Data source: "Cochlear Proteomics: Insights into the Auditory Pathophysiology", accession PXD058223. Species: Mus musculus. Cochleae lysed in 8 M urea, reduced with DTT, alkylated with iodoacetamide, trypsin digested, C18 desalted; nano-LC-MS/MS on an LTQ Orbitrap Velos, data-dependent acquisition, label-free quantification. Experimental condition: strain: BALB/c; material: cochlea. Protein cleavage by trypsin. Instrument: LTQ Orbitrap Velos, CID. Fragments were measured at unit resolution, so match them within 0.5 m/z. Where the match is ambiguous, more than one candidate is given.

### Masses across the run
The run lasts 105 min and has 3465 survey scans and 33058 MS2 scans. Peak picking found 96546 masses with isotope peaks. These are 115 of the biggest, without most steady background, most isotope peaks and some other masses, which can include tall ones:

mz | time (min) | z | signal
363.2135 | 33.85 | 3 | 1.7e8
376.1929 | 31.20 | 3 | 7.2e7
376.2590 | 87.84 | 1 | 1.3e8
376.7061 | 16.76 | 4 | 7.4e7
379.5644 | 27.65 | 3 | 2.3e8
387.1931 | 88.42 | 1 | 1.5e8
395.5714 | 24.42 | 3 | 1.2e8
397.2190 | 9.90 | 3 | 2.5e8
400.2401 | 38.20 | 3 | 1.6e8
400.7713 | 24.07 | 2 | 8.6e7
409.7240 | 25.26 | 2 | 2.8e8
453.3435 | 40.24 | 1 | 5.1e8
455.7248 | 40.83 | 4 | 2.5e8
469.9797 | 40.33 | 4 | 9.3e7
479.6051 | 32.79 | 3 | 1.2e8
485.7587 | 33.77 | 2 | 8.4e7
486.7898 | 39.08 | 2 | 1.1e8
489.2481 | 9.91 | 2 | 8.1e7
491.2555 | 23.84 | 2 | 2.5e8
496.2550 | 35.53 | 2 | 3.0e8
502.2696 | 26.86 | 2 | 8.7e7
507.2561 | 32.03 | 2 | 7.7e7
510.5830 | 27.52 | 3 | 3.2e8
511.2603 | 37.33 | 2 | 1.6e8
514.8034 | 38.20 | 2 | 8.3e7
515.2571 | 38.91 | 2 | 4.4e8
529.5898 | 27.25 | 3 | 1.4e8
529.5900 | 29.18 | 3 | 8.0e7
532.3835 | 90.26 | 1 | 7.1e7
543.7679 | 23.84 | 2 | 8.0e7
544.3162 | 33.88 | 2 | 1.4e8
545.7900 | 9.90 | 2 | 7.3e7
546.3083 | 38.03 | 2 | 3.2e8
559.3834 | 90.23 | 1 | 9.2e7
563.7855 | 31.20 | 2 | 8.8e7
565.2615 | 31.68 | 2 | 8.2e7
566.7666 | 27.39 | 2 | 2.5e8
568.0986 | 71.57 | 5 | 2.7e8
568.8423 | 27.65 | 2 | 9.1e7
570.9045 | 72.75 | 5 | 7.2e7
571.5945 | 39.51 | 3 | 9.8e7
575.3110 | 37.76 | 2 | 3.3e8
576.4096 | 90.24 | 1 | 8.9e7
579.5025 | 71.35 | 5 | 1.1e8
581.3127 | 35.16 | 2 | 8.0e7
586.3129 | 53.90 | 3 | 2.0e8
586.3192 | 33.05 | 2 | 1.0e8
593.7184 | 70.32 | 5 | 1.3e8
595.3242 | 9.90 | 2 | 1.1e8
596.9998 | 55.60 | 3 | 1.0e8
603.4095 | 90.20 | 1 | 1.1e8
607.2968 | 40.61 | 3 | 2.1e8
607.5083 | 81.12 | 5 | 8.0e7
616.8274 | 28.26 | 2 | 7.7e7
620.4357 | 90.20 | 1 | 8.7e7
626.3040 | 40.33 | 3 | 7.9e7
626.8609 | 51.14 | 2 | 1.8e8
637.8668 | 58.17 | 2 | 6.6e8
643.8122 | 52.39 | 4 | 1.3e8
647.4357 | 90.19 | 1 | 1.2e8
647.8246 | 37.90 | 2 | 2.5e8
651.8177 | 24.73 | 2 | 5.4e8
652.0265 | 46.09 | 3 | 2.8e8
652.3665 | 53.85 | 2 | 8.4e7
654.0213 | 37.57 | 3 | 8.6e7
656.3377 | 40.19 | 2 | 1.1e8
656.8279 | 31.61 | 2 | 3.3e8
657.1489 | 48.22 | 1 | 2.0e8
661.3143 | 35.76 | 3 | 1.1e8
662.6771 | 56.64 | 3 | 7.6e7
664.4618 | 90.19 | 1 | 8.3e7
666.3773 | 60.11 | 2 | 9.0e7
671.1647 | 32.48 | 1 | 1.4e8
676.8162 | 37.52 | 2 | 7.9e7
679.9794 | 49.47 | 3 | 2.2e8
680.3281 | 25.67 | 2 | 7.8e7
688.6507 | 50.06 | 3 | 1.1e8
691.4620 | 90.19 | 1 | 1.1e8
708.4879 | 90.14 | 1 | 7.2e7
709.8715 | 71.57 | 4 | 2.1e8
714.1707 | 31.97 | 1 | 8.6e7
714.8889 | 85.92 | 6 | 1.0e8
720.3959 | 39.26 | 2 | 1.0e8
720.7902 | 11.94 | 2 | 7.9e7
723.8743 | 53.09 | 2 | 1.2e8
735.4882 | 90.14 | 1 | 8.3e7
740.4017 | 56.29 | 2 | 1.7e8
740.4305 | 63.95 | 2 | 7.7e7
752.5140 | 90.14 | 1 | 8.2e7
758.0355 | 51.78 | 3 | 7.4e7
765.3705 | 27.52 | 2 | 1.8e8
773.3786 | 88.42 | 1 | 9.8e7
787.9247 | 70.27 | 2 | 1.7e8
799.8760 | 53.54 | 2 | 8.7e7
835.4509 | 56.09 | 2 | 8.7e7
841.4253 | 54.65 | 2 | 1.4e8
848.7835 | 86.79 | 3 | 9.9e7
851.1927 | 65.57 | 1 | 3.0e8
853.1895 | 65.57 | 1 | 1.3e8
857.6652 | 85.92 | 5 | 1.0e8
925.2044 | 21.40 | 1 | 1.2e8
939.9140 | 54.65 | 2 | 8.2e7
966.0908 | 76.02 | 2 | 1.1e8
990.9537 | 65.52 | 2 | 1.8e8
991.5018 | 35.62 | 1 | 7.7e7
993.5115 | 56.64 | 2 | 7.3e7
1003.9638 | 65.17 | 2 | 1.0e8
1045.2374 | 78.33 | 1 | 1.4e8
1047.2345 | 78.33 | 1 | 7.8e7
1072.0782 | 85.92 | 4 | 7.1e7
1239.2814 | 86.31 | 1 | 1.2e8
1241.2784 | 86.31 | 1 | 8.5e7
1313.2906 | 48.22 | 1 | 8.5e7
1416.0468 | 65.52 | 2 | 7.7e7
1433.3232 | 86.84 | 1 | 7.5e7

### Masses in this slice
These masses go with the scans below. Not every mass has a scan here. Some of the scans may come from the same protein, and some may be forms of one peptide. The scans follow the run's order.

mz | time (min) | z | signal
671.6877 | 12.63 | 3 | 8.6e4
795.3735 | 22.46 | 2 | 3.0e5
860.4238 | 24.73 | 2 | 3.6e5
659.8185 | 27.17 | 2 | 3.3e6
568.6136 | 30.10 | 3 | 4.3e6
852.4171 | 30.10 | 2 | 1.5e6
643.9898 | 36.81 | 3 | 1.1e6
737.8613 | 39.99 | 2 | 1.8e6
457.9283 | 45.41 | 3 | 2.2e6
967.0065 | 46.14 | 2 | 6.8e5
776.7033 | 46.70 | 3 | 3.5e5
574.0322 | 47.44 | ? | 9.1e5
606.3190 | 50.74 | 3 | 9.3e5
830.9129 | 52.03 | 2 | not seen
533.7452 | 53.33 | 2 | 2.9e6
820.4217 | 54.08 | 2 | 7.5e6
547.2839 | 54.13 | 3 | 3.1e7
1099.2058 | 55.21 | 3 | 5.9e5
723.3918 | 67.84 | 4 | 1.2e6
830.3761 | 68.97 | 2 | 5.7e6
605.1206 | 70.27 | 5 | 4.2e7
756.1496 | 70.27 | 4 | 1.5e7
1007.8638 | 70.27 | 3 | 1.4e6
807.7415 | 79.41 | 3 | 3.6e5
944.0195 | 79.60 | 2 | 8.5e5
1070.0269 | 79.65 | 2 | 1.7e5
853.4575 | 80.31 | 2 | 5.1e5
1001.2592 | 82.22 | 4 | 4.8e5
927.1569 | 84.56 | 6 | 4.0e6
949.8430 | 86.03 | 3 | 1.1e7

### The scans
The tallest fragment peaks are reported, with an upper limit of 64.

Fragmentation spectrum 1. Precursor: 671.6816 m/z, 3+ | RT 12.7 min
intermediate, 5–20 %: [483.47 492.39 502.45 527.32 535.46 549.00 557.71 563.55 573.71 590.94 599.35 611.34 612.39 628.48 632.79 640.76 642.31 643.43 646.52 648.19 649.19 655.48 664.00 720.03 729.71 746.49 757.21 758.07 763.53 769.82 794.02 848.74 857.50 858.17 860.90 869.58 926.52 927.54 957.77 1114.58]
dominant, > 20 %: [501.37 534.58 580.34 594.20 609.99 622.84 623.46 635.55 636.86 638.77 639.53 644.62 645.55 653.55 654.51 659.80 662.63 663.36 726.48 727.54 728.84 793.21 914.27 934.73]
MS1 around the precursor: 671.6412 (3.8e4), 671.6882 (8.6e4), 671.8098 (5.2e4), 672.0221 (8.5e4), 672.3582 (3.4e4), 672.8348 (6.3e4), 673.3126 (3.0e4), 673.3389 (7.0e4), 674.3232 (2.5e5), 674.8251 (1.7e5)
Assigned peaks: y4 (501.37); y6 (726.48); y8^2 (492.39); y12^2 (728.84); y13^2 (793.21); y14^2 (857.50); y15^2 (914.27); y15^3 (609.99); y16^2 (957.77); y16^3 (638.77); b11^2 (644.62); b13^2 (757.21); b15^2 (869.58); y5-H2O (611.34); b11-H2O^2 (635.55); b10^2 or b15^3 (580.34); y6 iso1 (727.54)
Likeliest peptide: VSLEKDTKEEKPQPQEK
How sure: 90%
Other contenders: none in contention
Source protein: Neurofilament medium polypeptide (Nefm, P08553)

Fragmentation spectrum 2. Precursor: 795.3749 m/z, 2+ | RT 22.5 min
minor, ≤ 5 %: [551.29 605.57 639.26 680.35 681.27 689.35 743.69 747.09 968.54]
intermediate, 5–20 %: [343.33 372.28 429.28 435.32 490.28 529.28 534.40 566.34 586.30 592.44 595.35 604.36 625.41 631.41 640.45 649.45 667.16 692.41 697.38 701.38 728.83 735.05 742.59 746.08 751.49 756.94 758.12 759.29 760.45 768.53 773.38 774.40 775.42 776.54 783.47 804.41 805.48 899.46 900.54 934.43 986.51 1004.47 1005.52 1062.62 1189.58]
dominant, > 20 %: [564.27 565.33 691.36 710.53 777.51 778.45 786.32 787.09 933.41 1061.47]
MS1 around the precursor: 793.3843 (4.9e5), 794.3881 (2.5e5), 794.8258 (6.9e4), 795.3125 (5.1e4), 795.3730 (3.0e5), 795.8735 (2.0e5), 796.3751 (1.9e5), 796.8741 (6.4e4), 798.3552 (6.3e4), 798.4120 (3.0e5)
Assigned peaks: y3 (490.28); y4 (604.36); y5 (691.36); y6 (804.41); y7 (933.41); y8 (1004.47); y9 (1061.47); y10 (1189.58); y10^2 (595.35); y12^2 (710.53); b5 (529.28); b9 (899.46); b7-H2O (639.26); b10-H2O (968.54); y5 iso1 (692.41); y6 iso1 (805.48); b9 iso1 (900.54); y7 iso1 (934.43); y8 iso1 (1005.52); y9 iso1 (1062.62)
Likeliest peptide: AVTEQGAELSNEE[+57.0215]R
How sure: 35%
Other contenders: AVTEQGAELSNE[+57.0215]ER [35%]
The peaks do not settle the modification site.
Source protein: 14-3-3 protein theta (Ywhaq, P68254), if the peptide is right

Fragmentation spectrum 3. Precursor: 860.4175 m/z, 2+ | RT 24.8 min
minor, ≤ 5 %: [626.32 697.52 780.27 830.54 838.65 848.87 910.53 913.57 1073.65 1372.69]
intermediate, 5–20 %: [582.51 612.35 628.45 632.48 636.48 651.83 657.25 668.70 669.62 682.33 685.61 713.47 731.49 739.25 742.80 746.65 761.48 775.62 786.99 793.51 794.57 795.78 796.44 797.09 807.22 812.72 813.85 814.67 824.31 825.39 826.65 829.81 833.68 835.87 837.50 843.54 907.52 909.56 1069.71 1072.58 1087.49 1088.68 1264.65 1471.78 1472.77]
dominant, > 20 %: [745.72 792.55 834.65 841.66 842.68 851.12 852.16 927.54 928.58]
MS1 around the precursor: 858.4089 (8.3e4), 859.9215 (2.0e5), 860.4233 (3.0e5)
Assigned peaks: y6 (632.48); y7 (792.55); y8 (907.52); y14^2 (795.78); b6 (697.52); b8 (927.54); b9 (1087.49); b12 (1372.69); b13 (1471.78); b8-H2O (909.56); a6 (669.62); precursor-H2O^2 (851.12); y7 iso1 (793.51); b8 iso1 (928.58); b9 iso1 (1088.68); b13 iso1 (1472.77)
Likeliest peptide: ELLANRDDC[+57.0215]PSTVTK as its M+1 isotope
How sure: 90%
Other contenders: none in contention
Source protein: Resistin-like gamma (Retnlg, Q8K426)

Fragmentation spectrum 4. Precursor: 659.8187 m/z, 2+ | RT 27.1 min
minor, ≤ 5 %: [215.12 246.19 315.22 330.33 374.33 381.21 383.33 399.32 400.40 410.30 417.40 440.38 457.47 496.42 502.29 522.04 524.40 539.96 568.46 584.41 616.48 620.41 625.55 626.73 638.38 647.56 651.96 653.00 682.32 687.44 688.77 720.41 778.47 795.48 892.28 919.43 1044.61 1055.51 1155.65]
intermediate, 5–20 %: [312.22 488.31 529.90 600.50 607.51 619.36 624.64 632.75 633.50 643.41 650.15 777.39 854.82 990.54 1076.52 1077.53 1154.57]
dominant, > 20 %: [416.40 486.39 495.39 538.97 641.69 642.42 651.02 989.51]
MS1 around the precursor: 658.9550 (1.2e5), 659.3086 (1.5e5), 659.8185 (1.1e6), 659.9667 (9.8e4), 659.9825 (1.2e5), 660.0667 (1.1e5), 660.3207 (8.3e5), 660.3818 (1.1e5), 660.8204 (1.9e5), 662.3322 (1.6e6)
Assigned peaks: y2 (246.19); y3 (374.33); y4 (488.31); y5 (619.36); y6 (720.41); y7 (777.39); y9 (989.51); y9^2 (495.39); y10 (1076.52); y10^2 (538.97); b3 (330.33); y9-H2O^2 (486.39); y10-H2O^2 (529.90); b3-H2O (312.22); b5-H2O (524.40); b7-H2O (682.32); b10-H2O (1055.51); b11-H2O (1154.57); a2 (215.12); a4 (399.32); precursor-H2O^2 (651.02); y5 iso1 (620.41); y7 iso1 (778.47); y9 iso1 (990.54); y10 iso1 (1077.53)
Likeliest peptide: ELSPDGTMNQVK
How sure: 99%
Other contenders: none in contention
Source protein: Apolipoprotein D (Apod, P51910)

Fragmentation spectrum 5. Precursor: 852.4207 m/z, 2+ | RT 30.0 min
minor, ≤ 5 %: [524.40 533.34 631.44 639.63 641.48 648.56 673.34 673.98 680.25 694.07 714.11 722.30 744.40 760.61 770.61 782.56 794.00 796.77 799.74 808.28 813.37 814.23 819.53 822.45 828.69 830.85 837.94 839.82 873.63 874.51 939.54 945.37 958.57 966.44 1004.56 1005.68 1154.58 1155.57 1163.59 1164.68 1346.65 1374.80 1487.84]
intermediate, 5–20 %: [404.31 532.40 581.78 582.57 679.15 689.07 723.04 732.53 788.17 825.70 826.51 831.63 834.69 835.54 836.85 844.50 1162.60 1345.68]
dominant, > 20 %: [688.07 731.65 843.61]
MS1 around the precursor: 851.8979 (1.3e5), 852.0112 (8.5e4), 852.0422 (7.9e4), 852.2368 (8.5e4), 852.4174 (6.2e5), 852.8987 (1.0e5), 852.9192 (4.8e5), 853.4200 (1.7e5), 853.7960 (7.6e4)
Relative to scan 4, the neutral mass is about 385.20 Da heavier. Shifted by that mass: that scan's y2 to 631.44 (y6 here), y4 to 873.63 (y8 here), y5 to 1004.56 (y9 here), y7 to 1162.60 (y11 here), y9 to 1374.80 (y13 here).
Assigned peaks: y4 (404.31); y5 (532.40); y6 (631.44); y8 (873.63); y9 (1004.56); y11 (1162.60); y11^2 (581.78); y13 (1374.80); y13^2 (688.07); y14^2 (731.65); y15^2 (788.17); b9 (945.37); b5-H2O (524.40); b8-H2O (813.37); b11-H2O (1154.58); precursor-H2O^2 (843.61); y5 iso1 (533.34); y11 iso1 (1163.59)
Likeliest peptide: ELSPDGTMNQVKGEAK
How sure: 99%
Other contenders: none in contention
Source protein: Apolipoprotein D (Apod, P51910)

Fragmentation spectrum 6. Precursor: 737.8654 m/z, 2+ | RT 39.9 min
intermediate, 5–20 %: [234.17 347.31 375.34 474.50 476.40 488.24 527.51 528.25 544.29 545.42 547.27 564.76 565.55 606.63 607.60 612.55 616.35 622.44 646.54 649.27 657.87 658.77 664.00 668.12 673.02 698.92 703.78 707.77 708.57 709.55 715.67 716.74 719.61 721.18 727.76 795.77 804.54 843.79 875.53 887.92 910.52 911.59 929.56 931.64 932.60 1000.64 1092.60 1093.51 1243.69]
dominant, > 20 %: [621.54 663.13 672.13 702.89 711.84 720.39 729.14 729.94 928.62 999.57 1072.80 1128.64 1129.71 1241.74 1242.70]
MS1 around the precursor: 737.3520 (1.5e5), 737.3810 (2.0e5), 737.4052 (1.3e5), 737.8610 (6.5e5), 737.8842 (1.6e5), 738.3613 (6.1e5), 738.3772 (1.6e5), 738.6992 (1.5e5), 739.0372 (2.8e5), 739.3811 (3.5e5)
Assigned peaks: no assignments
Likeliest peptide: no confident match

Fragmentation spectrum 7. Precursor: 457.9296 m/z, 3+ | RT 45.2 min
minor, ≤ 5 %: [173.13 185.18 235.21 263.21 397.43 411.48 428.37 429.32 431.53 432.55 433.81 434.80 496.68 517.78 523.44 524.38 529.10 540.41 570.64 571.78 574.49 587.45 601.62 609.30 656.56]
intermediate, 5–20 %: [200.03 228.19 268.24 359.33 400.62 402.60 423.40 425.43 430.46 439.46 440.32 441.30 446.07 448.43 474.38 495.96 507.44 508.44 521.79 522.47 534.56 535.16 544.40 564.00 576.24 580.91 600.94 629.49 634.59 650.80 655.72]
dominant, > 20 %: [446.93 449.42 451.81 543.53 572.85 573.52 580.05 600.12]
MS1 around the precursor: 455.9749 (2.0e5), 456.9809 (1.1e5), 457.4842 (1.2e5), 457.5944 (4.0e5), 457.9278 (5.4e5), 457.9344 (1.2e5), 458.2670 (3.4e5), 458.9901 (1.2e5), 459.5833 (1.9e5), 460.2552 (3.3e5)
Assigned peaks: y9^2 (580.05); y10^2 (629.49); b4 (474.38); precursor-H2O^3 (451.81)
Likeliest peptide: NVMEELKKKPR
How sure: 40%
Other contenders: none in contention
Source protein: Ceramide transfer protein (Cert1, Q9EQG9), if the peptide is right

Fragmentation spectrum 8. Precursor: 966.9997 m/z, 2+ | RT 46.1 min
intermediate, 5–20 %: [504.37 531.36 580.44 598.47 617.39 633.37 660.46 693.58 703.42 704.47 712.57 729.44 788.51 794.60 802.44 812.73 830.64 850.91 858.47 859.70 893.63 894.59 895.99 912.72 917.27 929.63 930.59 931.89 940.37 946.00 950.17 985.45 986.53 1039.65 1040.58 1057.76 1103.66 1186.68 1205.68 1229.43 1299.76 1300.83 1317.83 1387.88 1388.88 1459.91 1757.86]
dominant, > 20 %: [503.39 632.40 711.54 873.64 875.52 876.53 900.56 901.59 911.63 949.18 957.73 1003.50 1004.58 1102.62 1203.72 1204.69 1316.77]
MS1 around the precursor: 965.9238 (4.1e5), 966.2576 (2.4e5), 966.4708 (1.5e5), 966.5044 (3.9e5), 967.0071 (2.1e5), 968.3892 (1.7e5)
Assigned peaks: y4 (531.36); y5 (660.46); y6 (788.51); y7 (875.52); y8 (1003.50); y9 (1102.62); y10 (1203.72); y11 (1316.77); y12 (1387.88); y16^2 (859.70); b8 (729.44); b9 (830.64); b10 (929.63); b11 (1057.76); b17 (1757.86); y7-NH3 (858.47); y8-NH3 (986.53); y10-NH3 (1186.68); y11-NH3 (1299.76); b7-H2O (598.47); b8-H2O (711.54); b10-H2O (911.63); b11-H2O (1039.65); precursor-H2O^2 (957.73); b8-H2O iso1 (712.57); y7 iso1 (876.53); b10-H2O iso1 (912.72); y8 iso1 (1004.58); y9 iso1 (1103.66); y10 iso1 (1204.69); y11 iso1 (1317.83); y12 iso1 (1388.88)
Likeliest peptide: TLTGTAALTVQSQEENLR as its M+1 isotope
How sure: 90%
Other contenders: none in contention
Source protein: Leukotriene A-4 hydrolase (Lta4h, P24527)

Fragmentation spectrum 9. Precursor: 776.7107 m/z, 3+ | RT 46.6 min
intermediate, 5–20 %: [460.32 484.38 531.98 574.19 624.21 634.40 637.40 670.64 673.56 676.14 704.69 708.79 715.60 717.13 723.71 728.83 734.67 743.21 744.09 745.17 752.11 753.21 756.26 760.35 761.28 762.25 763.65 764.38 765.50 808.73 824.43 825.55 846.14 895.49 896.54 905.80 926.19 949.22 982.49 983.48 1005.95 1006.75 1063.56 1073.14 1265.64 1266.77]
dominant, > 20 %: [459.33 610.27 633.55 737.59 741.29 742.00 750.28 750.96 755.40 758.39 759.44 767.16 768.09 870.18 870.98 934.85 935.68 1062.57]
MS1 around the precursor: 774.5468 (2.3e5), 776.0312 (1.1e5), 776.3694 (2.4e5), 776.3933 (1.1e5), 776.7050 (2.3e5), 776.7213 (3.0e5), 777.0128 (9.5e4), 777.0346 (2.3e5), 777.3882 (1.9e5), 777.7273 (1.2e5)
Assigned peaks: no assignments
Likeliest peptide: unidentified

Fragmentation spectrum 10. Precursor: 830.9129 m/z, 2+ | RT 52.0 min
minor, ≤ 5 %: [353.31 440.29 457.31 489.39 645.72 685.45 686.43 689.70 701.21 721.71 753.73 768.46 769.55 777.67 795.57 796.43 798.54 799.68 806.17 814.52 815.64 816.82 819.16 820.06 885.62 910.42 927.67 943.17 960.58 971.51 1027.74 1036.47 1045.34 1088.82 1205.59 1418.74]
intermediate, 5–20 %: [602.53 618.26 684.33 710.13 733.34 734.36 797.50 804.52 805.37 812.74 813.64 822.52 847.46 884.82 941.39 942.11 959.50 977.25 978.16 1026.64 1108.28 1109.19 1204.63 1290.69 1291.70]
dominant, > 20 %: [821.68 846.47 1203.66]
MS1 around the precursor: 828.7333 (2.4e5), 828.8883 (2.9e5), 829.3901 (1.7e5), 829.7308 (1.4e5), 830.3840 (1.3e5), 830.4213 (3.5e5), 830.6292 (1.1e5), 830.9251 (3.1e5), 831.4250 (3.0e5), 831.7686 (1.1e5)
Assigned peaks: y4 (489.39); y5 (618.26); y6 (733.34); y7 (846.47); y8 (959.50); y10 (1203.66); y10^2 (602.53); y11 (1290.69); y12 (1418.74); b4 (457.31); b7 (814.52); b8 (927.67); b3-NH3 (353.31); b4-NH3 (440.29); b6-NH3 (684.33); b7-NH3 (797.50); precursor-H2O^2 (821.68); b6-NH3 iso1 (685.45); y6 iso1 (734.36); b7-NH3 iso1 (798.54); y7 iso1 (847.46); y8 iso1 (960.58); y10 iso1 (1204.63); y11 iso1 (1291.70)
Likeliest peptide: QLQSPFILDEDQAR as its M+1 isotope
How sure: 80%
Other contenders: Q[+0.9840]LQSPFILDEDQAR [5%]
Source protein: UDP-N-acetylhexosamine pyrophosphorylase-like protein 1 (Uap1l1, Q3TW96)

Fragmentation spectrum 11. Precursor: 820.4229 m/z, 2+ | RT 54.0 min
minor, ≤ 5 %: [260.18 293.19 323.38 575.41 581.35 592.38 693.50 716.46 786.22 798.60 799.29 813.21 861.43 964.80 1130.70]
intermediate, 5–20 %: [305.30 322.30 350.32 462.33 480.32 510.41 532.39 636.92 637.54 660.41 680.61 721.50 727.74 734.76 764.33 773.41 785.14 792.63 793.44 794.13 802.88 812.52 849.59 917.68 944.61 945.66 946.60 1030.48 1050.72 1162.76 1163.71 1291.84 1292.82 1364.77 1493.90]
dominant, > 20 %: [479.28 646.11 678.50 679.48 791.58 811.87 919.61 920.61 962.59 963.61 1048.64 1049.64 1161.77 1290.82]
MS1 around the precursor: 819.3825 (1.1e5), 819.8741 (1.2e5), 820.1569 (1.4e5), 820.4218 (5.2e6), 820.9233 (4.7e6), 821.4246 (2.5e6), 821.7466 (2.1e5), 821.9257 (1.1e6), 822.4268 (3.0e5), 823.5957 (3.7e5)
Assigned peaks: y4 (510.41); y5 (581.35); y6 (678.50); y7 (791.58); y8 (919.61); y9 (1048.64); y10 (1161.77); y11 (1290.82); y11^2 (646.11); y12^2 (727.74); b2 (350.32); b3 (479.28); b4 (592.38); b5 (721.50); b6 (849.59); b7 (962.59); b9 (1130.70); b11 (1364.77); b12 (1493.90); y6-H2O (660.41); y11-H2O^2 (636.92); b7-H2O (944.61); b7-NH3 (945.66); a2 (322.30); a5 (693.50); b3 iso1 (480.32); y6 iso1 (679.48); y7 iso1 (792.63); b7-NH3 iso1 (946.60); b7 iso1 (963.61); y9 iso1 (1049.64); y10 iso1 (1162.76); y11 iso1 (1291.84)
Likeliest peptide: WYEIEKIPASFEK
How sure: 99%
Other contenders: none in contention
Source protein: Apolipoprotein D (Apod, P51910)

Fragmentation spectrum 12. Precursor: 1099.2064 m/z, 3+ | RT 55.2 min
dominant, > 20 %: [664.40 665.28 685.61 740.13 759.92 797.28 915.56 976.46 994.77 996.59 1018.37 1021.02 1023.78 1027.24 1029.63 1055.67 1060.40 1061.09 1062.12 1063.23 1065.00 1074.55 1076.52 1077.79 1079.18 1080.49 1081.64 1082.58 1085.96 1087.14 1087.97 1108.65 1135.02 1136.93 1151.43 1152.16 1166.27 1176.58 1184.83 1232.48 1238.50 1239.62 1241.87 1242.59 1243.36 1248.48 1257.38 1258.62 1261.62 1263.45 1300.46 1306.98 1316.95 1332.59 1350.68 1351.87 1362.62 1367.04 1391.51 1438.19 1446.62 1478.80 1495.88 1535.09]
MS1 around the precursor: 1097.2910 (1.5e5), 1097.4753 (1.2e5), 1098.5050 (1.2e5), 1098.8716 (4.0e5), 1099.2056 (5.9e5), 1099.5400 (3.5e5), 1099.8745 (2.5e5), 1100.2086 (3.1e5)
Assigned peaks: y6 (664.40); y10 (1108.65); y12 (1350.68); y13 (1478.80); y21^2 (1184.83); y22^2 (1241.87); y24^2 (1362.62); y25^2 (1391.51); y27^2 (1535.09); b6 (685.61); b20^2 (1151.43); b23^2 (1316.95); b24^2 (1367.04); b26^2 (1438.19); y26-H2O^2 or y26-NH3^2 (1446.62)
Likeliest peptide: ILC[+57.0215]QGLKDSAC[+57.0215]Q[+0.9840]LESLKLENC[+57.0215]GITAANC[+57.0215]K
How sure: 50%
Other contenders: ILC[+57.0215]QGLKDSAC[+57.0215]QLESLKLEN[+0.9840]C[+57.0215]GITAANC[+57.0215]K [25%]
The peaks do not settle the modification site.
Source protein: Ribonuclease inhibitor (Rnh1, Q91VI7), if the peptide is right

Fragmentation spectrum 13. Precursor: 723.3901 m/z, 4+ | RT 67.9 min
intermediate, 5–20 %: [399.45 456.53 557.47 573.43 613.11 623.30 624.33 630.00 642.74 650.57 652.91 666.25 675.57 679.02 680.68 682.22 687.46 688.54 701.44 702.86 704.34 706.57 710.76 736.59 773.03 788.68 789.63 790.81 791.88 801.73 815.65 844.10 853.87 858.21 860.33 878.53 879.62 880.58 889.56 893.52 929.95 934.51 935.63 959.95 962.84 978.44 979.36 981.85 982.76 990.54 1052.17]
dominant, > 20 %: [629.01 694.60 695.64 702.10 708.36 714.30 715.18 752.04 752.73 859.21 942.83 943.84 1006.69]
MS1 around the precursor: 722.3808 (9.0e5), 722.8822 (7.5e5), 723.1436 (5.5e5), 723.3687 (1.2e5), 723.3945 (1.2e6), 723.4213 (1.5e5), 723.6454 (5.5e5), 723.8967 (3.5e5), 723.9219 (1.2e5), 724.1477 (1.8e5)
Assigned peaks: y7 (687.46); y8 (815.65); y13^2 (701.44); y14^2 (752.04); y15^2 (801.73); y20^2 (1052.17); b6 (675.57); b7 (788.68); b9 (1006.69); b16^2 (853.87)
Likeliest peptide: KLGESC[+57.0215]IFAPAN[+0.9840]VTSEKEIQAALTLAK
How sure: 50%
Other contenders: KLGESC[+57.0215]IFAPANVTSEKEIQAALTLAK as its M+1 isotope [30%]
Source protein: 3-hydroxyacyl-CoA dehydrogenase type-2 (Hsd17b10, A2AFQ2), if the peptide is right

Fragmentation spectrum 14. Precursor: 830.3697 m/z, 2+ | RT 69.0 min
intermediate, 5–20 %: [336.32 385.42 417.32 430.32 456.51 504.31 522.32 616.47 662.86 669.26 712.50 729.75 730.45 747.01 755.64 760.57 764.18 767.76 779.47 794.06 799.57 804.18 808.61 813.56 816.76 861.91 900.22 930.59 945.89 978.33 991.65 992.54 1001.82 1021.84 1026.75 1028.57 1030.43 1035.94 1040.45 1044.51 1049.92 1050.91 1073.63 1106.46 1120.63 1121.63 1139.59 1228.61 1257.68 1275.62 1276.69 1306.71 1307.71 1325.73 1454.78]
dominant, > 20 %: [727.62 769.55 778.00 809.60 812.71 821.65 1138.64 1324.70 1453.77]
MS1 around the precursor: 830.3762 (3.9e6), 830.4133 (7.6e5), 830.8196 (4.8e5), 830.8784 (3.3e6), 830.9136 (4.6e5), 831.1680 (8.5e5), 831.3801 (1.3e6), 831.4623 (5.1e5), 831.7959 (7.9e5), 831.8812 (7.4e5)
Assigned peaks: y3 (336.32); y4 (522.32); y5 (669.26); y7 (930.59); y8 (1044.51); y10 (1275.62); b4 (385.42); b5 (456.51); b6 (616.47); b7 (730.45); b9 (991.65); b10 (1138.64); b11 (1324.70); b12 (1453.77); y4-H2O (504.31); b7-H2O (712.50); b10-H2O (1120.63); b11-H2O (1306.71); b11-NH3 (1307.71); precursor-H2O^2 (821.65); b9 iso1 (992.54); b10 iso1 (1139.59); y10 iso1 (1276.69); b11 iso1 (1325.73); b12 iso1 (1454.78)
Likeliest peptide: ALTVAC[+57.0215]NNFFWETS
How sure: 99%
Other contenders: none in contention
Source protein: Protein S100-A1 (S100a1, P56565)

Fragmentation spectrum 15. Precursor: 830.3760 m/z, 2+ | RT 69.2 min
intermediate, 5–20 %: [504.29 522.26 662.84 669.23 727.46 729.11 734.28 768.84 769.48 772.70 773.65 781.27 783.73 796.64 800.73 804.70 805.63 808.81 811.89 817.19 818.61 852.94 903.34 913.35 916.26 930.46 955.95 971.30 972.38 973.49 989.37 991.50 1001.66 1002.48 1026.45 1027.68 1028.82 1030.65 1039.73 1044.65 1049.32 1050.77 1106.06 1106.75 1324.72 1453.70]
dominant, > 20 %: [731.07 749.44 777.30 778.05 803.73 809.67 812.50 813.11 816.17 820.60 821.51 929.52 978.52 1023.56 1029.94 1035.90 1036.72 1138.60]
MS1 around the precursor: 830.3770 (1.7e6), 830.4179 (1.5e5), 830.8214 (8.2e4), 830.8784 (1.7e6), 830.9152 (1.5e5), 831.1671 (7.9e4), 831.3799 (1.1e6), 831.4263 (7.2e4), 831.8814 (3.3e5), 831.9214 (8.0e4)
Same precursor as scan 14 and at about the same time. Recurring here: that scan's b9, b10, b11, b12, y4, y5 and y8.
Assigned peaks: y4 (522.26); y5 (669.23); y8 (1044.65); b9 (991.50); b10 (1138.60); b11 (1324.72); b12 (1453.70); y4-H2O (504.29); y8-H2O (1026.45); precursor-H2O^2 (821.51)
Likeliest peptide: ALTVAC[+57.0215]NNFFWETS
How sure: 90%
Other contenders: none in contention
Source protein: Protein S100-A1 (S100a1, P56565)

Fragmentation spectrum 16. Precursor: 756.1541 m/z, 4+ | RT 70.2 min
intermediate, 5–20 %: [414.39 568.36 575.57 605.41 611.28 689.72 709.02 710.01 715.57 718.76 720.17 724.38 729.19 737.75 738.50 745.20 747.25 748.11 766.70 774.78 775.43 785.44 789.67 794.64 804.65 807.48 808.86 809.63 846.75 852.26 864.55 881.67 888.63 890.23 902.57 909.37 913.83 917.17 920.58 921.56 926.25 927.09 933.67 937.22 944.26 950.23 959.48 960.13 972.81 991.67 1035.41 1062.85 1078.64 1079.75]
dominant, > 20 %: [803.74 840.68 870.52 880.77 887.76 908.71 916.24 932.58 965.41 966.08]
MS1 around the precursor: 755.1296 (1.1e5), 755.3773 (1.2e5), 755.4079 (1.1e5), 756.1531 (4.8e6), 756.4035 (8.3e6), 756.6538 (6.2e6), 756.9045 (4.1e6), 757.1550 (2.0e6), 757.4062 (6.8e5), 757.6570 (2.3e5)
Assigned peaks: y5 (605.41); y7 (807.48); y8 (920.58); y14^2 (737.75); y15^2 (794.64); y16^2 (852.26); y17^2 (909.37); y18^2 (966.08); b15^2 (774.78); b27^3 (913.83); b28^3 (959.48); y8-H2O (902.57); b14-H2O^2 (709.02); y8 iso1 (921.56)
Likeliest peptide: VAAALTKAVEHLDDLPGALSELSDLHAHK
How sure: 99%
Other contenders: none in contention
Source protein: Hemoglobin subunit alpha (HBA, P01966, Bos taurus) (or a close relative), a common contaminant

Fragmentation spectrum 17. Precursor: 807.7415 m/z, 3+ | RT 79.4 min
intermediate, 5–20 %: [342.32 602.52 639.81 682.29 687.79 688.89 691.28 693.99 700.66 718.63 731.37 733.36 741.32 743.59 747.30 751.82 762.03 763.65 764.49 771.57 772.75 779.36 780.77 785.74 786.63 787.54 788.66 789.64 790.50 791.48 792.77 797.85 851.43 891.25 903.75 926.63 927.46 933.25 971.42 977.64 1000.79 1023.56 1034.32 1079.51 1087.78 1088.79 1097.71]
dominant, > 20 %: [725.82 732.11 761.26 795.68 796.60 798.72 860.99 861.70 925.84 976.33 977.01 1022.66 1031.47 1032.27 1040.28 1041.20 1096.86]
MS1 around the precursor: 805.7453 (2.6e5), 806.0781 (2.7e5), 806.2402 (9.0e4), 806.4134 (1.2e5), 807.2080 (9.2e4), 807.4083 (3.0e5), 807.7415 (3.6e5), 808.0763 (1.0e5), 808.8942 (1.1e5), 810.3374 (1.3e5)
Assigned peaks: y11^2 (602.52); y14^2 (761.26); y16^2 (860.99); y17^2 (925.84); y18^2 (976.33); y19^2 (1040.28); y19^3 (693.99); y20^2 (1096.86); b3 (342.32); b14^2 (780.77); y9-H2O (971.42); y14-H2O^2 (751.82); b6-H2O (682.29); b14-H2O^2 (771.57)
Likeliest peptide: DLLQTELSGFLDVQKDADAVDK as its M+1 isotope
How sure: 55%
Other contenders: DLLQ[+0.9840]TELSGFLDVQKDADAVDK [15%]; DLLQTELSGFLDVQ[+0.9840]KDADAVDK [10%]
Source protein: Protein S100-A1 (S100a1, P56565), if the peptide is right

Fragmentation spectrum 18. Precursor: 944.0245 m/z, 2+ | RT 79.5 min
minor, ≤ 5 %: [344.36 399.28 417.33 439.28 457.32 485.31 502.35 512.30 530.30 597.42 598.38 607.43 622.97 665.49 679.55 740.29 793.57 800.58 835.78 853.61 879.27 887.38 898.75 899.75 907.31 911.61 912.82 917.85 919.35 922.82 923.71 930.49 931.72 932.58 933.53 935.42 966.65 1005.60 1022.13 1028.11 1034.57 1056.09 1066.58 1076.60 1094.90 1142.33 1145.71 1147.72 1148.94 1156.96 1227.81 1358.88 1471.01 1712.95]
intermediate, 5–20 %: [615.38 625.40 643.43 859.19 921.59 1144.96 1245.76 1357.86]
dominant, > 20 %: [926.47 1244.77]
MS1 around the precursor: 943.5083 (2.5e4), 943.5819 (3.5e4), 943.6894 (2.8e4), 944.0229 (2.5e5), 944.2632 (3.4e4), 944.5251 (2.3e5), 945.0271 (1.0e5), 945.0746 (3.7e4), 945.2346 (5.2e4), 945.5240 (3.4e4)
Assigned peaks: y5 (665.49); y7 (921.59); y8 (1034.57); y9 (1147.72); y10 (1244.77); y10^2 (622.97); y11 (1357.86); b4 (530.30); b5 (643.43); b7 (853.61); b8 (966.65); b5-H2O (625.40); a5 (615.38); y10 iso1 (1245.76); y11 iso1 (1358.88)
Likeliest peptide: WTELLPLIQQYEVVR
How sure: 99%
Other contenders: none in contention
Source protein: Ribonuclease inhibitor (Rnh1, Q91VI7)

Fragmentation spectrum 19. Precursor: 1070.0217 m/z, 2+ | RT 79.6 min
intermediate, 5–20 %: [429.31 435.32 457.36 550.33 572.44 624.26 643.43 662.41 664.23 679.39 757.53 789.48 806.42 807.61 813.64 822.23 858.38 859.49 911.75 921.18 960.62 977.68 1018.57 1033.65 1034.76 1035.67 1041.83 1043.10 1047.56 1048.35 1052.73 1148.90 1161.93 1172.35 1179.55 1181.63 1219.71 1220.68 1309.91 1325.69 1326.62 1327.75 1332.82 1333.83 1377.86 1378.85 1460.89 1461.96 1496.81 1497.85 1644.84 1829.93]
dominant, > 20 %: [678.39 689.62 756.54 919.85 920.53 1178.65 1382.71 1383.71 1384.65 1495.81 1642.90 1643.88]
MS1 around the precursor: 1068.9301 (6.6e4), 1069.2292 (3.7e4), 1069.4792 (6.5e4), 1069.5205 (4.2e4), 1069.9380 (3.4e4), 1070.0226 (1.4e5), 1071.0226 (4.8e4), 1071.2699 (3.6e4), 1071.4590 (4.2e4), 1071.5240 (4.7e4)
Assigned peaks: y4 (435.32); y5 (550.33); y7 (678.39); y8 (806.42); y10 (1018.57); y11 (1178.65); y12 (1325.69); y13 (1382.71); y14 (1495.81); y15 (1642.90); y15^2 (822.23); y17^2 (919.85); y18^2 (977.68); b6 (643.43); b7 (756.54); b8 (813.64); b9 (960.62); b11 (1219.71); b12 (1332.82); b13 (1460.89); y8-NH3 (789.48); y7 iso1 (679.39); b7 iso1 (757.53); y8 iso1 (807.61); y11 iso1 (1179.55); b11 iso1 (1220.68); y12 iso1 (1326.62); b12 iso1 (1333.83); y13 iso1 (1383.71); b13 iso1 (1461.96); y14 iso1 (1496.81); y15 iso1 (1643.88)
Likeliest peptide: LADPVFIGFC[+57.0215]VLQGADC[+57.0215]GAK as its M+1 isotope
How sure: 90%
Other contenders: none in contention
Source protein: UDP-N-acetylhexosamine pyrophosphorylase-like protein 1 (Uap1l1, Q3TW96)

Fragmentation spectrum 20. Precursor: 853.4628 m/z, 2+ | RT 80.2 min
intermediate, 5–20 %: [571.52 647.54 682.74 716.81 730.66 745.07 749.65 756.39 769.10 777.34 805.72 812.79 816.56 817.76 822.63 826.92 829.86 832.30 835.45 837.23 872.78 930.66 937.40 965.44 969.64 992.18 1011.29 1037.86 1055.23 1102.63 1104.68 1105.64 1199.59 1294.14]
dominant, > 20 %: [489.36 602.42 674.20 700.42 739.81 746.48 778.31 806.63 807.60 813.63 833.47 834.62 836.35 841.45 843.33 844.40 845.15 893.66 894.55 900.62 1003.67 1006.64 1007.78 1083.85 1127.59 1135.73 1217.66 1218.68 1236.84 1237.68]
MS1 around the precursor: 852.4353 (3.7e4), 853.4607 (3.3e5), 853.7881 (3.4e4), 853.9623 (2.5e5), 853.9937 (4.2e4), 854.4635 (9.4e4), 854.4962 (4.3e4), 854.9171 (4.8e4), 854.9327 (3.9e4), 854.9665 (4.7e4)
Assigned peaks: y4 (489.36); y5 (602.42); y6 (749.65); y7 (806.63); y8 (893.66); y9 (1006.64); y10 (1135.73); y11 (1236.84); y13^2 (739.81); b5 (571.52); b6 (700.42); b7 (813.63); b8 (900.62); b10 (1104.68); b11 (1217.66); precursor-H2O^2 (844.40); y7 iso1 (807.60); y8 iso1 (894.55); b10 iso1 (1105.64); y11 iso1 (1237.68)
Likeliest peptide: DLLQTELSGFLDVQK
How sure: 90%
Other contenders: none in contention
Source protein: Protein S100-A1 (S100a1, P56565)

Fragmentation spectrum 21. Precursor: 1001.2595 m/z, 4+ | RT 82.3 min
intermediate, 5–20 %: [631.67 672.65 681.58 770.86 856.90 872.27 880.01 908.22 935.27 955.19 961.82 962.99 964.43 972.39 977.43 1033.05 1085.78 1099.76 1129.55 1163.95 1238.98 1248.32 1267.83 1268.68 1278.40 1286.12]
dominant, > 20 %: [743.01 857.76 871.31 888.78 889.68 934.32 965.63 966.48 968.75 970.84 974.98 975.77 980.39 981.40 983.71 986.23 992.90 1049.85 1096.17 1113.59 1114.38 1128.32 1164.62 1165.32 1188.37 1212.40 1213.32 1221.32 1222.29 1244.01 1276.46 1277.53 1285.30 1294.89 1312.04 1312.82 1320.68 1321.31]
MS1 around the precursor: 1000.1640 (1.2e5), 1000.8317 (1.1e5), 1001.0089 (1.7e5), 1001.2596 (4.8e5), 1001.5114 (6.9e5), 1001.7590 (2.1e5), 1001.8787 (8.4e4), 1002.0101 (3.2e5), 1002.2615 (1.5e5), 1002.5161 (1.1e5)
Assigned peaks: y21^2 (1113.59); y23^2 (1221.32); y24^2 (1285.30); y25^2 (1320.68); b12^2 (681.58); b18^2 (972.39)
Likeliest peptide: AREALDNTVEYVAQNTPAMWLVGPFAPGITEKTPEGK as its M+1 isotope
How sure: 80%
Other contenders: none in contention
Source protein: Perilipin-3 (Plin3, Q9DBG5), if the peptide is right

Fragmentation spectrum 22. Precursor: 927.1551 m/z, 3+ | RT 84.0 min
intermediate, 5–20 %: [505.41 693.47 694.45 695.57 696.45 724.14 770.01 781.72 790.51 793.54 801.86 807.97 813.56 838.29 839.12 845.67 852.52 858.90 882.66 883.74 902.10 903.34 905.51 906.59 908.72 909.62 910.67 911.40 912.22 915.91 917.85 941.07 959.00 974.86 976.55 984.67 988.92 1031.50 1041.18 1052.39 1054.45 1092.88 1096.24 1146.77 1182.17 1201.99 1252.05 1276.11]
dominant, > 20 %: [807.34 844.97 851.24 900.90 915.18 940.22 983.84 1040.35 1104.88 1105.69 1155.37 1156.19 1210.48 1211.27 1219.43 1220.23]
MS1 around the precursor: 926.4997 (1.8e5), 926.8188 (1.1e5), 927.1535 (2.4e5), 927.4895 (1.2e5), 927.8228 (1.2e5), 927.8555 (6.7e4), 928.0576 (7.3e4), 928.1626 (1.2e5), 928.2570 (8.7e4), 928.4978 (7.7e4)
Assigned peaks: y4 (505.41); y7 (790.51); y8 (905.51); y9 (976.55); y13^2 (724.14); y14^2 (781.72); y15^2 (838.29); y17^2 (940.22); y18^2 (983.84); y19^2 (1040.35); y21^2 (1155.37); y22^2 (1219.43); y23^2 (1276.11); y23^3 (851.24); b7 (813.56); b22^2 (1201.99); b22^3 (801.86); b8-H2O (882.66); y20^2 or b10 (1104.88)
Likeliest peptide: DLLQTELSGFLDVQKDADAVDKVMK as its M+1 isotope
How sure: 50%
Other contenders: DLLQTELSGFLDVQ[+0.9840]KDADAVDKVMK [40%]; DLLQ[+0.9840]TELSGFLDVQKDADAVDKVMK [10%]
The extra dalton could be deamidation or an isotope peak.
Source protein: Protein S100-A1 (S100a1, P56565)

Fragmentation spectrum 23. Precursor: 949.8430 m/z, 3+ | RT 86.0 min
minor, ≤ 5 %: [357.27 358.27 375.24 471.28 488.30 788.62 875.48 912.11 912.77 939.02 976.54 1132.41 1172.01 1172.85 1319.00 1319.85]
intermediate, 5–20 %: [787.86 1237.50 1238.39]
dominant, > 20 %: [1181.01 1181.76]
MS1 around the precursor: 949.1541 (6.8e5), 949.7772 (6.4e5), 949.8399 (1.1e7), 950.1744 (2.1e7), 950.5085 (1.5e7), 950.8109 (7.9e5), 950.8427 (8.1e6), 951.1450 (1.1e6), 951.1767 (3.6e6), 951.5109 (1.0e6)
Assigned peaks: y8 (875.48); y9 (976.54); y20^2 (1132.41); y21^2 (1181.01); y21^3 (787.86); y22^2 (1237.50); y23^2 (1319.00); b3 (375.24); b4 (488.30); b3-H2O (357.27); b4-NH3 (471.28)
Likeliest peptide: NPYLPPETITYLKDILTSNGIDIEK
How sure: 90%
Other contenders: none in contention
Source protein: Apolipoprotein D (Apod, P51910)

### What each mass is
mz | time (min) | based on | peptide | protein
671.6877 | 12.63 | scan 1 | VSLEKDTKEEKPQPQEK | Nefm
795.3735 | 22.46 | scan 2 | AVTEQGAELSNEE[+57.0215]R (only a guess) | Ywhaq, if the peptide is right
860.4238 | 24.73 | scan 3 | ELLANRDDC[+57.0215]PSTVTK as its M+1 isotope | Retnlg
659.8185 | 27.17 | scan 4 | ELSPDGTMNQVK | Apod
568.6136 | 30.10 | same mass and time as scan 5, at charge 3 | ELSPDGTMNQVKGEAK | Apod
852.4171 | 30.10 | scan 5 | ELSPDGTMNQVKGEAK | Apod
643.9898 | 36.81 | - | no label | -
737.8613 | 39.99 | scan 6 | no label | -
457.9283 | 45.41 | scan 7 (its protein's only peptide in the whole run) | NVMEELKKKPR (only a guess) | Cert1, if the peptide is right (rests on one peptide)
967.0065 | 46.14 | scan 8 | TLTGTAALTVQSQEENLR as its M+1 isotope | Lta4h
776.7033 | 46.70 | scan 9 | no label | -
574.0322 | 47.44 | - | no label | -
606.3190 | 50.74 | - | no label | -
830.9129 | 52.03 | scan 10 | QLQSPFILDEDQAR as its M+1 isotope (modification uncertain) | Uap1l1
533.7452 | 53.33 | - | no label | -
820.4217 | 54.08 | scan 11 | WYEIEKIPASFEK | Apod
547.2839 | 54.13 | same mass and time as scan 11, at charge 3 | WYEIEKIPASFEK | Apod
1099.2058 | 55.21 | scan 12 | ILC[+57.0215]QGLKDSAC[+57.0215]Q[+0.9840]LESLKLENC[+57.0215]GITAANC[+57.0215]K (uncertain) | Rnh1, if the peptide is right
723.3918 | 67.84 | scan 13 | KLGESC[+57.0215]IFAPAN[+0.9840]VTSEKEIQAALTLAK (only a guess) | Hsd17b10, if the peptide is right
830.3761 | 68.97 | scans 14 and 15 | ALTVAC[+57.0215]NNFFWETS | S100a1
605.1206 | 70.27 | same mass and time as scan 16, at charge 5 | VAAALTKAVEHLDDLPGALSELSDLHAHK | HBA of Bos taurus (or a close relative), a contaminant
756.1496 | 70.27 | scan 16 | VAAALTKAVEHLDDLPGALSELSDLHAHK | HBA of Bos taurus (or a close relative), a contaminant
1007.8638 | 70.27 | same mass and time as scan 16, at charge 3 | VAAALTKAVEHLDDLPGALSELSDLHAHK | HBA of Bos taurus (or a close relative), a contaminant
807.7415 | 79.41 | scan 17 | DLLQTELSGFLDVQKDADAVDK as its M+1 isotope (uncertain) | S100a1, if the peptide is right
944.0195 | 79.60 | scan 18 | WTELLPLIQQYEVVR | Rnh1
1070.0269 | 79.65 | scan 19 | LADPVFIGFC[+57.0215]VLQGADC[+57.0215]GAK as its M+1 isotope | Uap1l1
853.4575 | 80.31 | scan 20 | DLLQTELSGFLDVQK | S100a1
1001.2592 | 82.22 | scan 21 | AREALDNTVEYVAQNTPAMWLVGPFAPGITEKTPEGK as its M+1 isotope (uncertain) | Plin3, if the peptide is right
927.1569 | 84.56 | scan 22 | DLLQTELSGFLDVQKDADAVDKVMK as its M+1 isotope (uncertain) | S100a1
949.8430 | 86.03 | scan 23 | NPYLPPETITYLKDILTSNGIDIEK | Apod

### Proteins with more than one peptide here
- Scans 4, 5, 11 and 23: 4 peptides of Apolipoprotein D (Apod, P51910). These scans cover residues 46-58, 80-95 and 152-176 of its 189 residues.
- Scans 10 and 19: 2 peptides of UDP-N-acetylhexosamine pyrophosphorylase-like protein 1 (Uap1l1, Q3TW96). These scans cover residues 262-281 and 487-500 of its 507 residues.
- Scans 14, 15, 20 and 22: 3 peptides of Protein S100-A1 (S100a1, P56565). These scans cover residues 36-60 and 81-94 of its 94 residues. Scan 17 may belong here too.